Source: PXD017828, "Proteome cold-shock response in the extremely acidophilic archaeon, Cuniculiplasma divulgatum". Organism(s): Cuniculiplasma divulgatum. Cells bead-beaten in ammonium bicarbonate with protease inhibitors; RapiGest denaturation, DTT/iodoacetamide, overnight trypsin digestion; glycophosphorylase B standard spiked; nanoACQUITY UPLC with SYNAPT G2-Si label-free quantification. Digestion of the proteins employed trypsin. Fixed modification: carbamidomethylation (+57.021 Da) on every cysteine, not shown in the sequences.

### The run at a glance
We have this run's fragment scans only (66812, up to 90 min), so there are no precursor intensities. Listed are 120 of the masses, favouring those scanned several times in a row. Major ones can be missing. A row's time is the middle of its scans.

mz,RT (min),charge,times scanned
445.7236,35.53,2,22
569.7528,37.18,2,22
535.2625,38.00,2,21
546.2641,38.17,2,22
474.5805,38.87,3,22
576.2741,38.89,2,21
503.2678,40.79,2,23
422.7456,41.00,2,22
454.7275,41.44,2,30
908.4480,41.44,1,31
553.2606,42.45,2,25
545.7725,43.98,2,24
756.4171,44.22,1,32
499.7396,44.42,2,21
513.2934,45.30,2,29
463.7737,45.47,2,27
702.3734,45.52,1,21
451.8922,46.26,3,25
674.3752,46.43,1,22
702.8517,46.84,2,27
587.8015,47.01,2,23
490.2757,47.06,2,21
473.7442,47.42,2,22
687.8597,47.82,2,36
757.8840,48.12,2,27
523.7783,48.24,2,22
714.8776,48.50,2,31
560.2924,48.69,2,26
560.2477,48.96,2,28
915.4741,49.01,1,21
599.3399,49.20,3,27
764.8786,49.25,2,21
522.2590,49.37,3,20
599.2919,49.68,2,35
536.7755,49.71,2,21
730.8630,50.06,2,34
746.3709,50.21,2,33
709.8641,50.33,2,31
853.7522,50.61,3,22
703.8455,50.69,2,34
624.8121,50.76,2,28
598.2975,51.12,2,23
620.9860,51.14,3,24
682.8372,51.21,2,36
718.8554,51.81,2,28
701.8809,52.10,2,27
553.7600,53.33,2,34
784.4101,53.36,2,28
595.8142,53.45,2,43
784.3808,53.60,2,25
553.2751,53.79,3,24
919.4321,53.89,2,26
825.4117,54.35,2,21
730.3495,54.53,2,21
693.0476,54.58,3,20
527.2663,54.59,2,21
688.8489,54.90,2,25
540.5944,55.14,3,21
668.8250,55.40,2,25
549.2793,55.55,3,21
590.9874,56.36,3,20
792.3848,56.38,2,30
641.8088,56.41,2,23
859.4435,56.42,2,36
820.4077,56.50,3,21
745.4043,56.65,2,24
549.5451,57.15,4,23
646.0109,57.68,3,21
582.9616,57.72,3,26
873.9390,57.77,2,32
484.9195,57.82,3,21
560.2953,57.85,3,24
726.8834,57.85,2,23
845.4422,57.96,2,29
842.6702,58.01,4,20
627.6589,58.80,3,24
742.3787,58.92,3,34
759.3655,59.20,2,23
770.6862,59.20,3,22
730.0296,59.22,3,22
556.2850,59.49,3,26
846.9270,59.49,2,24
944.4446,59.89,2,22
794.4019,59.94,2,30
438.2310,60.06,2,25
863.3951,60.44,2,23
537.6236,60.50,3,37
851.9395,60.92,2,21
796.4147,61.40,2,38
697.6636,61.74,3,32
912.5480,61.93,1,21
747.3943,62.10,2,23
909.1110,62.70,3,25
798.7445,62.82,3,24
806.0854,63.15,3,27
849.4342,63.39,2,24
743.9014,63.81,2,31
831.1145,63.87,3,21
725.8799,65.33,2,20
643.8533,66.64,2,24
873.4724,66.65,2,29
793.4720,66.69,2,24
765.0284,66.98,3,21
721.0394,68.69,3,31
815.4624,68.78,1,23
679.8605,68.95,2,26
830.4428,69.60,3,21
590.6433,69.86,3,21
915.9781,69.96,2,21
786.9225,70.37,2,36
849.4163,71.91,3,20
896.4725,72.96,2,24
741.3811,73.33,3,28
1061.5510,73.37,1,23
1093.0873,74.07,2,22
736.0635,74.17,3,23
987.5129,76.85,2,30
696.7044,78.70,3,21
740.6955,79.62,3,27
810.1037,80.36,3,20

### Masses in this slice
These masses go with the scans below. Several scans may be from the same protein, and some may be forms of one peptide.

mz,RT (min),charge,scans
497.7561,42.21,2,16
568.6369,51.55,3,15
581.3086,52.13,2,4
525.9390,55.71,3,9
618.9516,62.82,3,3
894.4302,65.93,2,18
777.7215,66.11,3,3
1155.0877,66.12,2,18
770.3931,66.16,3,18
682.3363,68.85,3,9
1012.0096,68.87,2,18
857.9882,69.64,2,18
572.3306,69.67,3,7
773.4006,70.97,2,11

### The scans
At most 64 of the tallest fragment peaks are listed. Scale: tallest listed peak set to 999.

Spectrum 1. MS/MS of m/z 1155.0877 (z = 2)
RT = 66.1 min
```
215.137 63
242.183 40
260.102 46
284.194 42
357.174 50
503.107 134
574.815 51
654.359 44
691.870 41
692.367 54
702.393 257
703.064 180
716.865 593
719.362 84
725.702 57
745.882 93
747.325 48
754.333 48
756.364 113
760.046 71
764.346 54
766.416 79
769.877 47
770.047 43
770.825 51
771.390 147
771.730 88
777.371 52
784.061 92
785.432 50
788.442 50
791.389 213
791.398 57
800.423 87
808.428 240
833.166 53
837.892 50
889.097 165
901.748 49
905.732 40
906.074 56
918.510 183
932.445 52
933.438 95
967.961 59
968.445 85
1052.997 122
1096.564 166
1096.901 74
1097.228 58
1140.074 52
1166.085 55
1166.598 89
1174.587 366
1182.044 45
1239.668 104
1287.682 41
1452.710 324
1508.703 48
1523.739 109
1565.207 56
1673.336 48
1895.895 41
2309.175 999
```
Interpreted peaks: y8 = 808.428 | b3 +IIG = 284.194 | b8 = 785.432 | b13 = 1287.682 | y7-H2O = 719.362 | y8-NH3 = 791.398 | y19-NH3 = 1895.895 | prec = 2309.175
Candidates:
- IIGIASTEPNFGSDVASMTTVAK | 0.60
- none of these | 0.40

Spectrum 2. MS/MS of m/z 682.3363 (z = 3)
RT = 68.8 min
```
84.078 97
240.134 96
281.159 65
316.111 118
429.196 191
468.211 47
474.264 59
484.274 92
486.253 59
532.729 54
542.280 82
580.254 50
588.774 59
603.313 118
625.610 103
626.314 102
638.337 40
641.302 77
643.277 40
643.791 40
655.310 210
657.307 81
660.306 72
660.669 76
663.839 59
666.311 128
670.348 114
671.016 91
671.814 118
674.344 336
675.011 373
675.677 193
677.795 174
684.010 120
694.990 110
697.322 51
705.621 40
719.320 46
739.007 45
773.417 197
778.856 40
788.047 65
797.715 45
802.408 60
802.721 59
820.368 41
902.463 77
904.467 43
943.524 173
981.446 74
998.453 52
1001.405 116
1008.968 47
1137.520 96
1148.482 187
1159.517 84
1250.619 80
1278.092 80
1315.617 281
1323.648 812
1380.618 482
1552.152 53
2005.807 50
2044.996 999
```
Interpreted peaks: y4 = 474.264 | y5 +E = 603.313 | y6 +A = 674.344 | y7 +V = 773.417 | y9 +GI = 943.524 | b12 = 1159.517 | prec = 2044.996
Candidates:
- YGGPGYDAVTVGIVAEEIGR plus a sodium ion in place of a proton (+21.982 Da), site not determined | 0.40
- none of these | 0.60

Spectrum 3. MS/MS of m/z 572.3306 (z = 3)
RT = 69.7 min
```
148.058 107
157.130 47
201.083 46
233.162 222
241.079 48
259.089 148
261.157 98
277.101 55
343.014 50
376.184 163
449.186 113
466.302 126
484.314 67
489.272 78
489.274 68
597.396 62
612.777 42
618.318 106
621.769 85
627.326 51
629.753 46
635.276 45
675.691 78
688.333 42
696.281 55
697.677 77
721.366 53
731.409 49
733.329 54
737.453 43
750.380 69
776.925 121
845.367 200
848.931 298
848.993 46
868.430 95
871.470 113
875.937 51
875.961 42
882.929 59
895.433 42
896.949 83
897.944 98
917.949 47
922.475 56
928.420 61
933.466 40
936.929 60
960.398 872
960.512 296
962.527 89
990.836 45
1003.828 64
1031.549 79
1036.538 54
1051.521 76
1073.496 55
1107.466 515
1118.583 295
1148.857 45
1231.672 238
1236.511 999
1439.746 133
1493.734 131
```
Interpreted peaks: y4 = 489.274 | y5 +E = 618.318 | y6 +L = 731.409 | y9 +GTA = 960.512 | y10 +A = 1031.549 | y11 +S = 1118.583 | y12 +I = 1231.672 | b5 = 484.314 | b6 +I = 597.396 | b5-H2O = 466.302 | b8-H2O = 737.453
Candidates:
- ALISVISAGTALESINR | 0.90

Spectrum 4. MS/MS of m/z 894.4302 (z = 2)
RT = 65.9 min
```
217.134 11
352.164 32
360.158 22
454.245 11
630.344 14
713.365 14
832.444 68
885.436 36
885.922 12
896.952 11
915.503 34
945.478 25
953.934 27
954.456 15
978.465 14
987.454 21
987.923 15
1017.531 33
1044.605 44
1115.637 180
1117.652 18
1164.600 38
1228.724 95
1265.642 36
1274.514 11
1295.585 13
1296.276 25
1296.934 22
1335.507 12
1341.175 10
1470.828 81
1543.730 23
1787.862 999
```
Interpreted peaks: y8 = 1017.531 | y9 +F = 1164.600 | y10 +T = 1265.642 | y12 +DY = 1543.730 | b3 +MLD = 360.158 | a2 = 217.134 | prec-H2O++ = 885.436 | prec-NH3++ = 885.922 | prec = 1787.862
Candidates:
- MLDYTFTEEQELLR | 0.90

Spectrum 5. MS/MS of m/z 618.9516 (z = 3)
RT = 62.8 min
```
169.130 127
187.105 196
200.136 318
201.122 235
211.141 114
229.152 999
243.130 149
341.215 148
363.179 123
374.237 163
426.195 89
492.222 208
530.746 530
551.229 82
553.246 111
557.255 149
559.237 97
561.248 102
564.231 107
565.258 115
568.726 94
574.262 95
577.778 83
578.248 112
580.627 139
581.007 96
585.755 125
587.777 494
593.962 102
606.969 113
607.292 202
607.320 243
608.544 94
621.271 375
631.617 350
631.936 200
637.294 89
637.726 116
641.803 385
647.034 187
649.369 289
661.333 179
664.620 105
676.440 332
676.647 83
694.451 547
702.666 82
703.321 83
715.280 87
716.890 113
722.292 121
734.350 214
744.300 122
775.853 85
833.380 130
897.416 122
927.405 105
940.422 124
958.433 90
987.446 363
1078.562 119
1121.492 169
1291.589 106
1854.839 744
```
Interpreted peaks: y3 +MGR = 363.179 | y4 +E = 492.222 | y5 +E = 621.271 | y6 +L = 734.350 | y7 +Y = 897.416 | b6 = 744.300 | b8 +IT = 958.433 | b9 +Y = 1121.492 | b9++ = 561.248 | b8-H2O = 940.422 | prec = 1854.839
Candidates:
- SQEHFDITYLEEMGR | 0.90

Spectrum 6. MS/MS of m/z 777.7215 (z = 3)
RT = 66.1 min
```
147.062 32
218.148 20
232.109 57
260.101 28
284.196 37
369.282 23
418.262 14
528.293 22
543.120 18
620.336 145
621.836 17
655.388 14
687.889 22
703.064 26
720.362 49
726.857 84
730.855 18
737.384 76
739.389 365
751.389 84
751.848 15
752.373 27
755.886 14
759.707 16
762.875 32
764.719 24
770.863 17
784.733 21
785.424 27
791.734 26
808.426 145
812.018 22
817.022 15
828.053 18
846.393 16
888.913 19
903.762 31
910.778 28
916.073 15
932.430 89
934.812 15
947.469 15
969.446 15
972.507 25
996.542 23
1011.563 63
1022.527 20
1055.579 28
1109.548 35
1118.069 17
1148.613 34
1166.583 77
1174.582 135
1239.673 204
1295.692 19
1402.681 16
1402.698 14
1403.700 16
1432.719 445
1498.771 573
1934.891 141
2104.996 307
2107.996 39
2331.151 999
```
Interpreted peaks: y2 +AK = 218.148 | y4 +TV = 418.262 | y7 +SMT = 737.384 | y8 +A = 808.426 | y10 +DV = 1022.527 | y11 +S = 1109.548 | y12 +G = 1166.583 | y15++ +PNF = 762.875 | y17++ +TE(+21.98) = 888.913 | y18++ +S = 932.430 | y19 +A = 1934.891 | y21 +GI = 2104.996 | b3 +IIG = 284.196 | y7-NH3 = 720.362 | prec = 2331.151
Candidates:
- IIGIASTEPNFGSDVASMTTVAK plus a sodium ion in place of a proton (+21.982 Da), site not determined | 0.90

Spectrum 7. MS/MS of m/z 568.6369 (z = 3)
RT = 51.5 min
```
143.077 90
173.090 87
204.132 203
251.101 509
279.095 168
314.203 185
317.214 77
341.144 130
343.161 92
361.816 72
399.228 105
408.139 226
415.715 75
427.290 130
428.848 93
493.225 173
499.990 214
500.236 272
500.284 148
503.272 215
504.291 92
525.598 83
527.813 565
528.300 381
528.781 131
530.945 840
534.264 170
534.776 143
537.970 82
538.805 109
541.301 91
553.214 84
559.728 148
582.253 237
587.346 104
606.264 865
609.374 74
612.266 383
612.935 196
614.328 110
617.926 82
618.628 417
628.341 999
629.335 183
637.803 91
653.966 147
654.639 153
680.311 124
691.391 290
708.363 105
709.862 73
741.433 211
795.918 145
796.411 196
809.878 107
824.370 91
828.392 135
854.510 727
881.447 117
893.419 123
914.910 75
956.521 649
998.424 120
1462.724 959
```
Interpreted peaks: y2 +GK = 204.132 | y3 +I = 317.214 | y8 = 956.521 | y9++ +V = 528.300 | y12 +DYE = 1462.724 | y13++ +K = 795.918 | y13+++ = 530.945 | b10++ = 637.803
Candidates:
- IKDYEVPEHYLIGK | 0.99

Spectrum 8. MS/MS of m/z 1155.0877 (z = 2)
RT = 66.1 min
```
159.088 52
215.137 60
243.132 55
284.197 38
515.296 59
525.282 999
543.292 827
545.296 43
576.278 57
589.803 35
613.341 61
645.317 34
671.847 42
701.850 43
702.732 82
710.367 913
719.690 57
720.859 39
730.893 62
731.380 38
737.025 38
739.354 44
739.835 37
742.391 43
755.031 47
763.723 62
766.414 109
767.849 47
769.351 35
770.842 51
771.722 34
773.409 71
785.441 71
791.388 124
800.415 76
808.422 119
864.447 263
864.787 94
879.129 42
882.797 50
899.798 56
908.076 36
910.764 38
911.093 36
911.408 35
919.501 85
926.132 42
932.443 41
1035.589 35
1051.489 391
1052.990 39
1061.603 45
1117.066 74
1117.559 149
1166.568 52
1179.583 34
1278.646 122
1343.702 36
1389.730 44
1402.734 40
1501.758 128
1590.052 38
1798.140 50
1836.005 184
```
Compared with scan 6, this peptide measures about 21.98 Da lighter. The peaks in common include scan 6's b3, y8 and y12.
Interpreted peaks: y8 = 808.422 | y12 = 1166.568 | b3 +IIG = 284.197 | b8 = 785.441 | b15 = 1501.758 | y8-NH3 = 791.388
Candidates:
- IIGIASTEPNFGSDVASMTTVAK | 0.60
- none of these | 0.40

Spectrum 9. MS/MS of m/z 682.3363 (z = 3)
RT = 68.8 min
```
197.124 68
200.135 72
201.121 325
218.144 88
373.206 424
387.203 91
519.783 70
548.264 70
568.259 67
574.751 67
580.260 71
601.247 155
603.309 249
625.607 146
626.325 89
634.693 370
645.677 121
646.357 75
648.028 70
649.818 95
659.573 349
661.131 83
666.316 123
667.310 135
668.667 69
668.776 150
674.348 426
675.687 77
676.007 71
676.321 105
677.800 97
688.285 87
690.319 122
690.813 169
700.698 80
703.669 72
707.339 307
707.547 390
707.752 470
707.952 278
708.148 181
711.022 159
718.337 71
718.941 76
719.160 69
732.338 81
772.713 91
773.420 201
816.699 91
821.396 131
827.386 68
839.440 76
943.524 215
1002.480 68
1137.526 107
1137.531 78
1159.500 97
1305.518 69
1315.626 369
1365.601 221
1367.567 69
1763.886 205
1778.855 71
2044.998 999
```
Interpreted peaks: y5 = 603.309 | y6 +A = 674.348 | y7 +V = 773.420 | y9 +GI = 943.524 | b12 = 1159.500 | prec = 2044.998
Candidates:
- YGGPGYDAVTVGIVAEEIGR with a sodium ion in place of a proton (+21.982 Da) (unlocalised) | 0.40
- none of these | 0.60

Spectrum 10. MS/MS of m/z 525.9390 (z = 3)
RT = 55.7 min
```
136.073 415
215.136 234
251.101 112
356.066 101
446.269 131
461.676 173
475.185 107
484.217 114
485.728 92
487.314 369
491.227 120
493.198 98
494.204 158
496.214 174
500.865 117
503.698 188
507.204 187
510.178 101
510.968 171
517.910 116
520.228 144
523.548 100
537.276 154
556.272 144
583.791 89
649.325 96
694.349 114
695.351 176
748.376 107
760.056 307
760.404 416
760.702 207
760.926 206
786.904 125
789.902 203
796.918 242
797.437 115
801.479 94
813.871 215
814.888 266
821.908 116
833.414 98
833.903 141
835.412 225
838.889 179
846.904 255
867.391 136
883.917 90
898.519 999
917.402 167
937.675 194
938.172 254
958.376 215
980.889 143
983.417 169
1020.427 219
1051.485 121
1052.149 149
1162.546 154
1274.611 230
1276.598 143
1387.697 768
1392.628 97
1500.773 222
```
Interpreted peaks: b5 = 649.325 | b6 +V = 748.376 | b9++ +PEH = 556.272 | b10 +Y = 1274.611 | b11 +L = 1387.697 | b11++ = 694.349 | b12 +I = 1500.773 | imm Y = 136.073
Candidates:
- IKDYEVPEHYLIG | 0.95

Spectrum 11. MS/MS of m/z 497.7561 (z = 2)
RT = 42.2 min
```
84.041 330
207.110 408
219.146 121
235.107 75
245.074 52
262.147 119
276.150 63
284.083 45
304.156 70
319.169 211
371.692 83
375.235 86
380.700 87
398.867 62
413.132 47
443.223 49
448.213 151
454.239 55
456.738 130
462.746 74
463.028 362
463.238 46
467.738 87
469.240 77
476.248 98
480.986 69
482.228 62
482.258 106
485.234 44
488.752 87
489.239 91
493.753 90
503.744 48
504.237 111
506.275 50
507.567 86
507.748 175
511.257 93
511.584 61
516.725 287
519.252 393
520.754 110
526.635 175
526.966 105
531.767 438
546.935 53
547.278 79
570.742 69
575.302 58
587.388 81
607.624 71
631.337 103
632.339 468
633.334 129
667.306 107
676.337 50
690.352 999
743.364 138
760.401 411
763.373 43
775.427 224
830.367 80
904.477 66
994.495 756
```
Interpreted peaks: y2 +SR = 262.147 | y3 +G = 319.169 | y4 +E = 448.213 | y5 +A = 519.252 | y6 +L = 632.339 | y7 +Q = 760.401 | y7++ = 380.700 | y8++ +F = 454.239 | b2 +SF = 235.107 | b4 +QL = 476.248 | b5 +A = 547.278 | b6 +E = 676.337 | y7-NH3 = 743.364 | y7-H2O++ = 371.692 | a2 = 207.110 | prec-H2O++ = 488.752 | prec-NH3++ = 489.239 | prec = 994.495
Candidates:
- SFQLAEGSR | 0.90

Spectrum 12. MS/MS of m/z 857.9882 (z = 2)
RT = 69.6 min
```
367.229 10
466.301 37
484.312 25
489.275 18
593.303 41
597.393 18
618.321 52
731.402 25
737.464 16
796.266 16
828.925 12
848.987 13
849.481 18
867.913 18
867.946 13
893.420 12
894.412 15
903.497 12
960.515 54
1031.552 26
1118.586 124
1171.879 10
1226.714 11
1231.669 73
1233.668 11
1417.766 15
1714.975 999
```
Same neutral mass as scan 3, at another charge and at about the same time. Recurring here: that scan's b6, y4, y5, y6, y9, y10, y11 and y12.
Interpreted peaks: y4 = 489.275 | y5 +E = 618.321 | y6 +L = 731.402 | y8 +TA = 903.497 | y9 +G = 960.515 | y10 +A = 1031.552 | y11 +S = 1118.586 | y12 +I = 1231.669 | y14 +SV = 1417.766 | b5 = 484.312 | b6 +I = 597.393 | b13 = 1226.714 | b4-H2O = 367.229 | b5-H2O = 466.301 | b8-H2O = 737.464 | prec-H2O++ = 848.987 | prec-NH3++ = 849.481 | prec = 1714.975
Candidates:
- ALISVISAGTALESINR | 0.99

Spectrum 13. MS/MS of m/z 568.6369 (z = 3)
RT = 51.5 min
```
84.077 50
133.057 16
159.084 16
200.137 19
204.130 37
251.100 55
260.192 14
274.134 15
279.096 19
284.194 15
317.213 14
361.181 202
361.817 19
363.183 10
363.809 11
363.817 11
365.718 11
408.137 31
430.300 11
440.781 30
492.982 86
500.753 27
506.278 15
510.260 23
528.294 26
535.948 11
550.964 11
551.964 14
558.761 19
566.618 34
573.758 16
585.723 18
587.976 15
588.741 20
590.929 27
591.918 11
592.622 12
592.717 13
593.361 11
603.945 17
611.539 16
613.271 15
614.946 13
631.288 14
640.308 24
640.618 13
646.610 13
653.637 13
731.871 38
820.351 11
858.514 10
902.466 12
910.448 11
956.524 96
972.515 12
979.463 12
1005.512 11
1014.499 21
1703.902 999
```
The same precursor as scan 7 and at about the same time. Recurring here: that scan's y2, y3, y8 and y9++.
Interpreted peaks: y2 +GK = 204.130 | y3 +I = 317.213 | y4 +L = 430.300 | y5 +Y = 593.361 | y6++ +H = 365.718 | y8 +PE = 956.524 | y9++ +V = 528.294 | y12++ +DYE = 731.871
Candidates:
- IKDYEVPEHYLIGK | 0.90

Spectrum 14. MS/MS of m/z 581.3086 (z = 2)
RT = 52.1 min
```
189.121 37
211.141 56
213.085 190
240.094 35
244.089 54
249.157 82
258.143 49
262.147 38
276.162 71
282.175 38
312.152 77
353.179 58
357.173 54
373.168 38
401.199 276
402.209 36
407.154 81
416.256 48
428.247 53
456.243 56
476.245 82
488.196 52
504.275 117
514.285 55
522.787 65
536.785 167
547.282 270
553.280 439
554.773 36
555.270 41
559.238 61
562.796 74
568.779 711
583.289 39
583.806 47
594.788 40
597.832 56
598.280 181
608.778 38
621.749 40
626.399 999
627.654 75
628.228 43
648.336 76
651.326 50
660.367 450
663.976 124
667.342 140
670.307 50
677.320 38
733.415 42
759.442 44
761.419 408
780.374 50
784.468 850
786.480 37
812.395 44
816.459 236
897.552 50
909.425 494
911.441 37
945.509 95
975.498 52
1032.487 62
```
Interpreted peaks: y2 +VA = 189.121 | y4 +PD = 401.199 | y5 +L = 514.285 | b5 = 648.336 | b6 +L = 761.419 | b9++ +PDV = 536.785
Candidates:
- LKNEYLPDVA | 0.55
- none of these | 0.45

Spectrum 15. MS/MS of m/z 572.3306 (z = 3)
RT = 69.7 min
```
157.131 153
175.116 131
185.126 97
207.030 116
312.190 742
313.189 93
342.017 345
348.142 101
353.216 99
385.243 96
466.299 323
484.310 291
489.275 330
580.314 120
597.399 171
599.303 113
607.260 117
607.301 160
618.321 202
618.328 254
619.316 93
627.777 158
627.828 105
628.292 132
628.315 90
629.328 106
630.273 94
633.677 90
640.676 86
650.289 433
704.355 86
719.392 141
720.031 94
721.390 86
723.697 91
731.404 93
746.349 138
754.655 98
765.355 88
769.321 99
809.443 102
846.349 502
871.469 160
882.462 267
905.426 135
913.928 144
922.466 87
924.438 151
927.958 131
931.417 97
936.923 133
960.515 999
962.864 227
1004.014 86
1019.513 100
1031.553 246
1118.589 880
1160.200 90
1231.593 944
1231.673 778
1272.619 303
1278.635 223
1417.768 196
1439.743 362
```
The same precursor as scan 3 and at about the same time. The peaks in common include scan 3's b6, y4, y5, y6, y9, y10, y11 and y12.
Interpreted peaks: y1 +R = 175.116 | y4 +SIN = 489.275 | y5 +E = 618.321 | y6 +L = 731.404 | y9 +GTA = 960.515 | y10 +A = 1031.553 | y11 +S = 1118.589 | y12 +I = 1231.673 | y14 +SV = 1417.768 | b2 +AL = 185.126 | b4 +IS = 385.243 | b5 +V = 484.310 | b6 +I = 597.399 | b5-H2O = 466.299 | a2 = 157.131
Candidates:
- ALISVISAGTALESINR | 0.99

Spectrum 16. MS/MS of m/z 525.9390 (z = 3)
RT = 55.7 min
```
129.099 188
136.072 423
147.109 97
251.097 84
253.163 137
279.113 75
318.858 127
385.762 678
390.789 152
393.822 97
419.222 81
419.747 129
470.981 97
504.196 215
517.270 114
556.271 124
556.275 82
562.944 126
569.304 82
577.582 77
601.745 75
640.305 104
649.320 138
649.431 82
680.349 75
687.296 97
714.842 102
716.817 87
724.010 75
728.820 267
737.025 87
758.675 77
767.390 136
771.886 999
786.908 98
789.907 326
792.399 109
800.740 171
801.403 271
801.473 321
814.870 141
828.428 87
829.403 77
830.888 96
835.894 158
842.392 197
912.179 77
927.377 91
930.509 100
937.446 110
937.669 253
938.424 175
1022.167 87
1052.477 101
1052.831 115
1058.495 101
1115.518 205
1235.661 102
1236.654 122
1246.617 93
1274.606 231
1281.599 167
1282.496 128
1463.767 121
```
Same precursor as scan 10 and at about the same time. Shared peaks include that scan's b5, b9++ and b10.
Interpreted peaks: y7 = 828.428 | b5 = 649.320 | b9++ = 556.275 | b10 +Y = 1274.606 | a10 = 1246.617
Candidates:
- IKDYEVPEHYLIG | 0.65
- none of these | 0.35

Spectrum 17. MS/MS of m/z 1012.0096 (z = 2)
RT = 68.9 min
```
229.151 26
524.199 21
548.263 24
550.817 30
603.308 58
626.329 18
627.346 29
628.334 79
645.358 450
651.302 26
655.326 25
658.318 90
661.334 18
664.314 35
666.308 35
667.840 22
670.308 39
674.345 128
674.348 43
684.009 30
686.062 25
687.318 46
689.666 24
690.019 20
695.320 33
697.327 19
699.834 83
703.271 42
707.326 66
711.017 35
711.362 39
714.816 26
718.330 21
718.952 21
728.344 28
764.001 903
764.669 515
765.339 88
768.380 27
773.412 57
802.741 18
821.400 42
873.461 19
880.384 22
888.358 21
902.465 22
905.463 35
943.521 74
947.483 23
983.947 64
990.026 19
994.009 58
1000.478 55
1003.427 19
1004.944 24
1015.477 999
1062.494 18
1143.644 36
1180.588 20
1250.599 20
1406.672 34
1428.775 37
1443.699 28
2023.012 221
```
Interpreted peaks: y5 = 603.308 | y6 +A = 674.348 | y7 +V = 773.412 | y9 +GI = 943.521 | y11 +TV = 1143.644 | y14 +DAV = 1428.775 | y17++ +PGY = 873.461 | b9 = 880.384 | b13 = 1250.599 | b11-H2O = 1062.494 | prec = 2023.012
Candidates:
- YGGPGYDAVTVGIVAEEIGR | 0.90

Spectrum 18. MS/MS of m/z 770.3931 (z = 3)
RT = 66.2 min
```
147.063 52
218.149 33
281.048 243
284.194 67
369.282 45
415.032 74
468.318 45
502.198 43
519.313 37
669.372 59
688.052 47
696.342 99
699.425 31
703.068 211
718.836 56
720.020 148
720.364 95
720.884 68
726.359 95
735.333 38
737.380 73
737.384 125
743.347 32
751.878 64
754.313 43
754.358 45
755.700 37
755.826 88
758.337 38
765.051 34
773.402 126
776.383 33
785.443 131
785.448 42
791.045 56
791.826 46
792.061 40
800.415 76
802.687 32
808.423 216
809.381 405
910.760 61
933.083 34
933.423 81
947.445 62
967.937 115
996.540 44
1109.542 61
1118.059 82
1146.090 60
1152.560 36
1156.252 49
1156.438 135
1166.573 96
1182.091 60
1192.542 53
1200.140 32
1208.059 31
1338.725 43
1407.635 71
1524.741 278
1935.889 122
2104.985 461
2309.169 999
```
Relative to scan 6, the neutral mass is about 21.99 Da lighter. The peaks in common include scan 6's b3, y2, y7, y8, y11 and y12.
Interpreted peaks: y2 +AK = 218.149 | y5 +TTV = 519.313 | y7 +SM = 737.384 | y8 +A = 808.423 | y11 +SDV = 1109.542 | y12 +G = 1166.573 | y15 +PNF = 1524.741 | b3 +IIG = 284.194 | b5 +IA = 468.318 | b8 +STE = 785.443 | b10 +PN = 996.540 | y7-NH3 = 720.364 | y15-NH3++ = 754.358 | prec = 2309.169
Candidates:
- IIGIASTEPNFGSDVASMTTVAK | 0.90

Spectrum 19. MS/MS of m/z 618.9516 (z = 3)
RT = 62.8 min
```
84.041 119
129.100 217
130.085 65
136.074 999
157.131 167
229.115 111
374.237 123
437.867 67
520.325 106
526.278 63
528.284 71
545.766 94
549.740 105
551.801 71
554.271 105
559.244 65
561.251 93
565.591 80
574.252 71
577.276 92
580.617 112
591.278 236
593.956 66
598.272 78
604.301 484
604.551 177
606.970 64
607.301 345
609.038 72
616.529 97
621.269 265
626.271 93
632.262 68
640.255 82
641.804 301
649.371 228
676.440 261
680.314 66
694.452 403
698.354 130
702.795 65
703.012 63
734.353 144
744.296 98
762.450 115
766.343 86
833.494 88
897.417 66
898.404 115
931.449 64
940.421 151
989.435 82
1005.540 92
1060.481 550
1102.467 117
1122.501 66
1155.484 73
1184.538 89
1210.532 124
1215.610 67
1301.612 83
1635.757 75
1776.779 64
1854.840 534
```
Same precursor as scan 5 and at about the same time. Shared peaks include scan 5's b6, b9++, y5, y6 and y7.
Interpreted peaks: y5 = 621.269 | y6 +L = 734.353 | y7 +Y = 897.417 | b6 = 744.296 | b9++ +ITY = 561.251 | b8-H2O = 940.421 | prec = 1854.840
Candidates:
- SQEHFDITYLEEMGR | 0.80
- none of these | 0.20

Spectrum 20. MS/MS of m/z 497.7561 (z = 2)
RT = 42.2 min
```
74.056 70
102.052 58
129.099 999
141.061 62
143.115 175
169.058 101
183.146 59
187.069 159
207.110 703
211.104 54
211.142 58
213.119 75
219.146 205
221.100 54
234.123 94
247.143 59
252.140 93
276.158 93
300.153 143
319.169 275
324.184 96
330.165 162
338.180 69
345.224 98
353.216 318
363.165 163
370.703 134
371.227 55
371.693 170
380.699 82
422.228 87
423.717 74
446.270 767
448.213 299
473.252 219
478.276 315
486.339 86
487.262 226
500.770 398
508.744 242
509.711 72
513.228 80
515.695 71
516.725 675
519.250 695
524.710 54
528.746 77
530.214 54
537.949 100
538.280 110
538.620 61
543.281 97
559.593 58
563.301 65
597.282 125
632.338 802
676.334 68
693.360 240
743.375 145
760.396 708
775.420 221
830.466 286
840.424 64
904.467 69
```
Same precursor as scan 11 and at about the same time. Recurring here: that scan's b6, y3, y4, y5, y6, y7 and y7++.
Interpreted peaks: y3 +GSR = 319.169 | y4 +E = 448.213 | y5 +A = 519.250 | y6 +L = 632.338 | y7 +Q = 760.396 | y7++ = 380.699 | b3 +SFQ = 363.165 | b6 +LAE = 676.334 | y7-NH3 = 743.375 | y7-H2O++ = 371.693 | a2 = 207.110
Candidates:
- SFQLAEGSR | 0.90

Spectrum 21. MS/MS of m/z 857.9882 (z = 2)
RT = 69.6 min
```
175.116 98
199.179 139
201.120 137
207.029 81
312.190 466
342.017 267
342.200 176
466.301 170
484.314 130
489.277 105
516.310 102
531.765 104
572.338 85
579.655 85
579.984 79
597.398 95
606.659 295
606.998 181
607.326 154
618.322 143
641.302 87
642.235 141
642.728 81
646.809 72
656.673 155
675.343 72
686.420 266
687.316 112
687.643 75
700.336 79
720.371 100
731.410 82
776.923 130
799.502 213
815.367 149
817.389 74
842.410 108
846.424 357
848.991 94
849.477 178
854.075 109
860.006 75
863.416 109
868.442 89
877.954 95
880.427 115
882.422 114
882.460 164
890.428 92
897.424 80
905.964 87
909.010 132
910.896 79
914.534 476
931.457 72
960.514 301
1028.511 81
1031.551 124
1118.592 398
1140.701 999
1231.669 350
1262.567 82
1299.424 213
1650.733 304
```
Same precursor as scan 12 and at about the same time. Recurring here: that scan's b6, y4, y5, y6, y9, y10, y11 and y12.
Interpreted peaks: y4 = 489.277 | y5 +E = 618.322 | y6 +L = 731.410 | y9 +GTA = 960.514 | y10 +A = 1031.551 | y11 +S = 1118.592 | y12 +I = 1231.669 | b5 = 484.314 | b6 +I = 597.398 | y12-H2O++ = 607.326 | b5-H2O = 466.301 | prec-H2O++ = 848.991 | prec-NH3++ = 849.477
Candidates:
- ALISVISAGTALESINR | 0.99

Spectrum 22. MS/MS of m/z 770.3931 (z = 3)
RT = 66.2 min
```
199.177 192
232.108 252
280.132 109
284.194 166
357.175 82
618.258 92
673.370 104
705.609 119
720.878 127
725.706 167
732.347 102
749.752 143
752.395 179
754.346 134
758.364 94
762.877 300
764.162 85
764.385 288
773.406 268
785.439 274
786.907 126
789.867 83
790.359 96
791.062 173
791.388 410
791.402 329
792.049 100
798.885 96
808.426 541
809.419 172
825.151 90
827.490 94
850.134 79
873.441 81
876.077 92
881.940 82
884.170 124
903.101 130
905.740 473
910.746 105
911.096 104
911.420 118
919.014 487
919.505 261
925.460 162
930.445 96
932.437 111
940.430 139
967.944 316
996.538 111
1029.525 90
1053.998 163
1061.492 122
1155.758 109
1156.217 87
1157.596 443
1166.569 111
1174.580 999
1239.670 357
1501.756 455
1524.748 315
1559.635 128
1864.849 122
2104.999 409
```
Same precursor as scan 18 and at about the same time. Recurring here: that scan's b3, b8, b10, y8, y12 and y15.
Interpreted peaks: y8 = 808.426 | y12 = 1166.569 | y15 +PNF = 1524.748 | y15++ = 762.877 | b3 +IIG = 284.194 | b8 = 785.439 | b10 +PN = 996.538 | b15 = 1501.756 | y8-NH3 = 791.402 | y15-NH3++ = 754.346 | a2 = 199.177 | prec-H2O+++ = 764.385
Candidates:
- IIGIASTEPNFGSDVASMTTVAK | 0.60
- none of these | 0.40

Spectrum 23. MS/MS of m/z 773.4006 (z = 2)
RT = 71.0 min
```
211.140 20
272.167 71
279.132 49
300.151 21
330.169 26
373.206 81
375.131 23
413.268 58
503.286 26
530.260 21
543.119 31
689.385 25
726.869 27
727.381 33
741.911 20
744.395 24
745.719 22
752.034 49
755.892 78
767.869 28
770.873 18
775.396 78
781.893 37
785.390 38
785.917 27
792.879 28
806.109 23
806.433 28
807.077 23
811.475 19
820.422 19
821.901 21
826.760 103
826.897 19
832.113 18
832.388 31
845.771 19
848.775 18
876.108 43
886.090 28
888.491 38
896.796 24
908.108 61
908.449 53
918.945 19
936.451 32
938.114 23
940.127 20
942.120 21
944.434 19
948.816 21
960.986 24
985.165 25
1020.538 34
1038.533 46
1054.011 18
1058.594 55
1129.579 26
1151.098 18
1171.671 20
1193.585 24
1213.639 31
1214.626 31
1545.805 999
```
Interpreted peaks: y3 +PEK = 373.206 | y7 = 775.396 | y8 +L = 888.491 | y10 +GI = 1058.594 | y11 +L = 1171.671 | b4 = 375.131
Candidates:
- GMGELGILGMTIPEK | 0.90

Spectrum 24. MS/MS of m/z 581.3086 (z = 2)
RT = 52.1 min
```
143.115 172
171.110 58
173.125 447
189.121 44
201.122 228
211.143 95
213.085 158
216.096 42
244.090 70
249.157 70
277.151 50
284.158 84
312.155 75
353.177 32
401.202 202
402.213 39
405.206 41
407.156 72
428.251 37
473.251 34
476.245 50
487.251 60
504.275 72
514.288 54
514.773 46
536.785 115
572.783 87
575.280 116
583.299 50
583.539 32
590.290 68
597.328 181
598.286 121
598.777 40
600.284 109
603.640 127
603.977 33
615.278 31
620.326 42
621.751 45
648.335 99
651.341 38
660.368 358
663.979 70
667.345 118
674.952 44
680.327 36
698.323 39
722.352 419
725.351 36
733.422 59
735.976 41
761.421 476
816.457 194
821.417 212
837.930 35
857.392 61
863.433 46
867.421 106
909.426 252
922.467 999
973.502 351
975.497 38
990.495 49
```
Interpreted peaks: y2 +VA = 189.121 | y4 +PD = 401.202 | y5 +L = 514.288 | b5 = 648.335 | b6 +L = 761.421 | b8 +PD = 973.502 | b8++ = 487.251 | b9++ +V = 536.785 | a6 = 733.422
Candidates:
- LKNEYLPDVA | 0.50
- none of these | 0.50

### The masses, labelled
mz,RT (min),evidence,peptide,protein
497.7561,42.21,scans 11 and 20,SFQLAEGSR,Acyl-CoA dehydrogenase (A0A1R4A5S8)
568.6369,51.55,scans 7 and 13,IKDYEVPEHYLIGK,Acyl-CoA dehydrogenase (A0A1R4A5S8)
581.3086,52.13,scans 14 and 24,LKNEYLPDVA (uncertain),"Acyl-CoA dehydrogenase (A0A1R4A5S8), if the peptide is right"
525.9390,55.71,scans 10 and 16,IKDYEVPEHYLIG,Acyl-CoA dehydrogenase (A0A1R4A5S8)
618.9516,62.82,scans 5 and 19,SQEHFDITYLEEMGR,Acyl-CoA dehydrogenase (A0A1R4A5S8)
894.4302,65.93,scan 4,MLDYTFTEEQELLR,Acyl-CoA dehydrogenase (A0A1R4A5S8)
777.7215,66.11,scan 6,"IIGIASTEPNFGSDVASMTTVAK, carrying a sodium ion in place of a proton (+21.982 Da) at an undetermined site",Acyl-CoA dehydrogenase (A0A1R4A5S8)
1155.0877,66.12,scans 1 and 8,IIGIASTEPNFGSDVASMTTVAK (uncertain),"Acyl-CoA dehydrogenase (A0A1R4A5S8), if the peptide is right"
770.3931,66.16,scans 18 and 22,IIGIASTEPNFGSDVASMTTVAK,Acyl-CoA dehydrogenase (A0A1R4A5S8)
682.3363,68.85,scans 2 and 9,YGGPGYDAVTVGIVAEEIGR with a sodium ion in place of a proton (+21.982 Da) (unlocalised) (only a guess),"Acyl-CoA dehydrogenase (A0A1R4A5S8), if the peptide is right"
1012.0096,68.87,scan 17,YGGPGYDAVTVGIVAEEIGR,Acyl-CoA dehydrogenase (A0A1R4A5S8)
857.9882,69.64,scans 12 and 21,ALISVISAGTALESINR,Acyl-CoA dehydrogenase (A0A1R4A5S8)
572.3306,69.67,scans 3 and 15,ALISVISAGTALESINR,Acyl-CoA dehydrogenase (A0A1R4A5S8)
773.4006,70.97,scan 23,GMGELGILGMTIPEK,Acyl-CoA dehydrogenase (A0A1R4A5S8)

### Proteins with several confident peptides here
- Scans 3, 4, 5, 6, 7, 10, 11, 12, 13, 15, 17, 18, 20, 21 and 23: 9 peptides of Acyl-CoA dehydrogenase (CPM_0442, A0A1R4A5S8). These scans cover residues 1-14, 45-79, 122-144, 196-210, 220-233, 250-266 and 372-380 of its 397 residues. Scans 1, 2, 8, 9, 14, 16, 19, 22 and 24 may belong here too.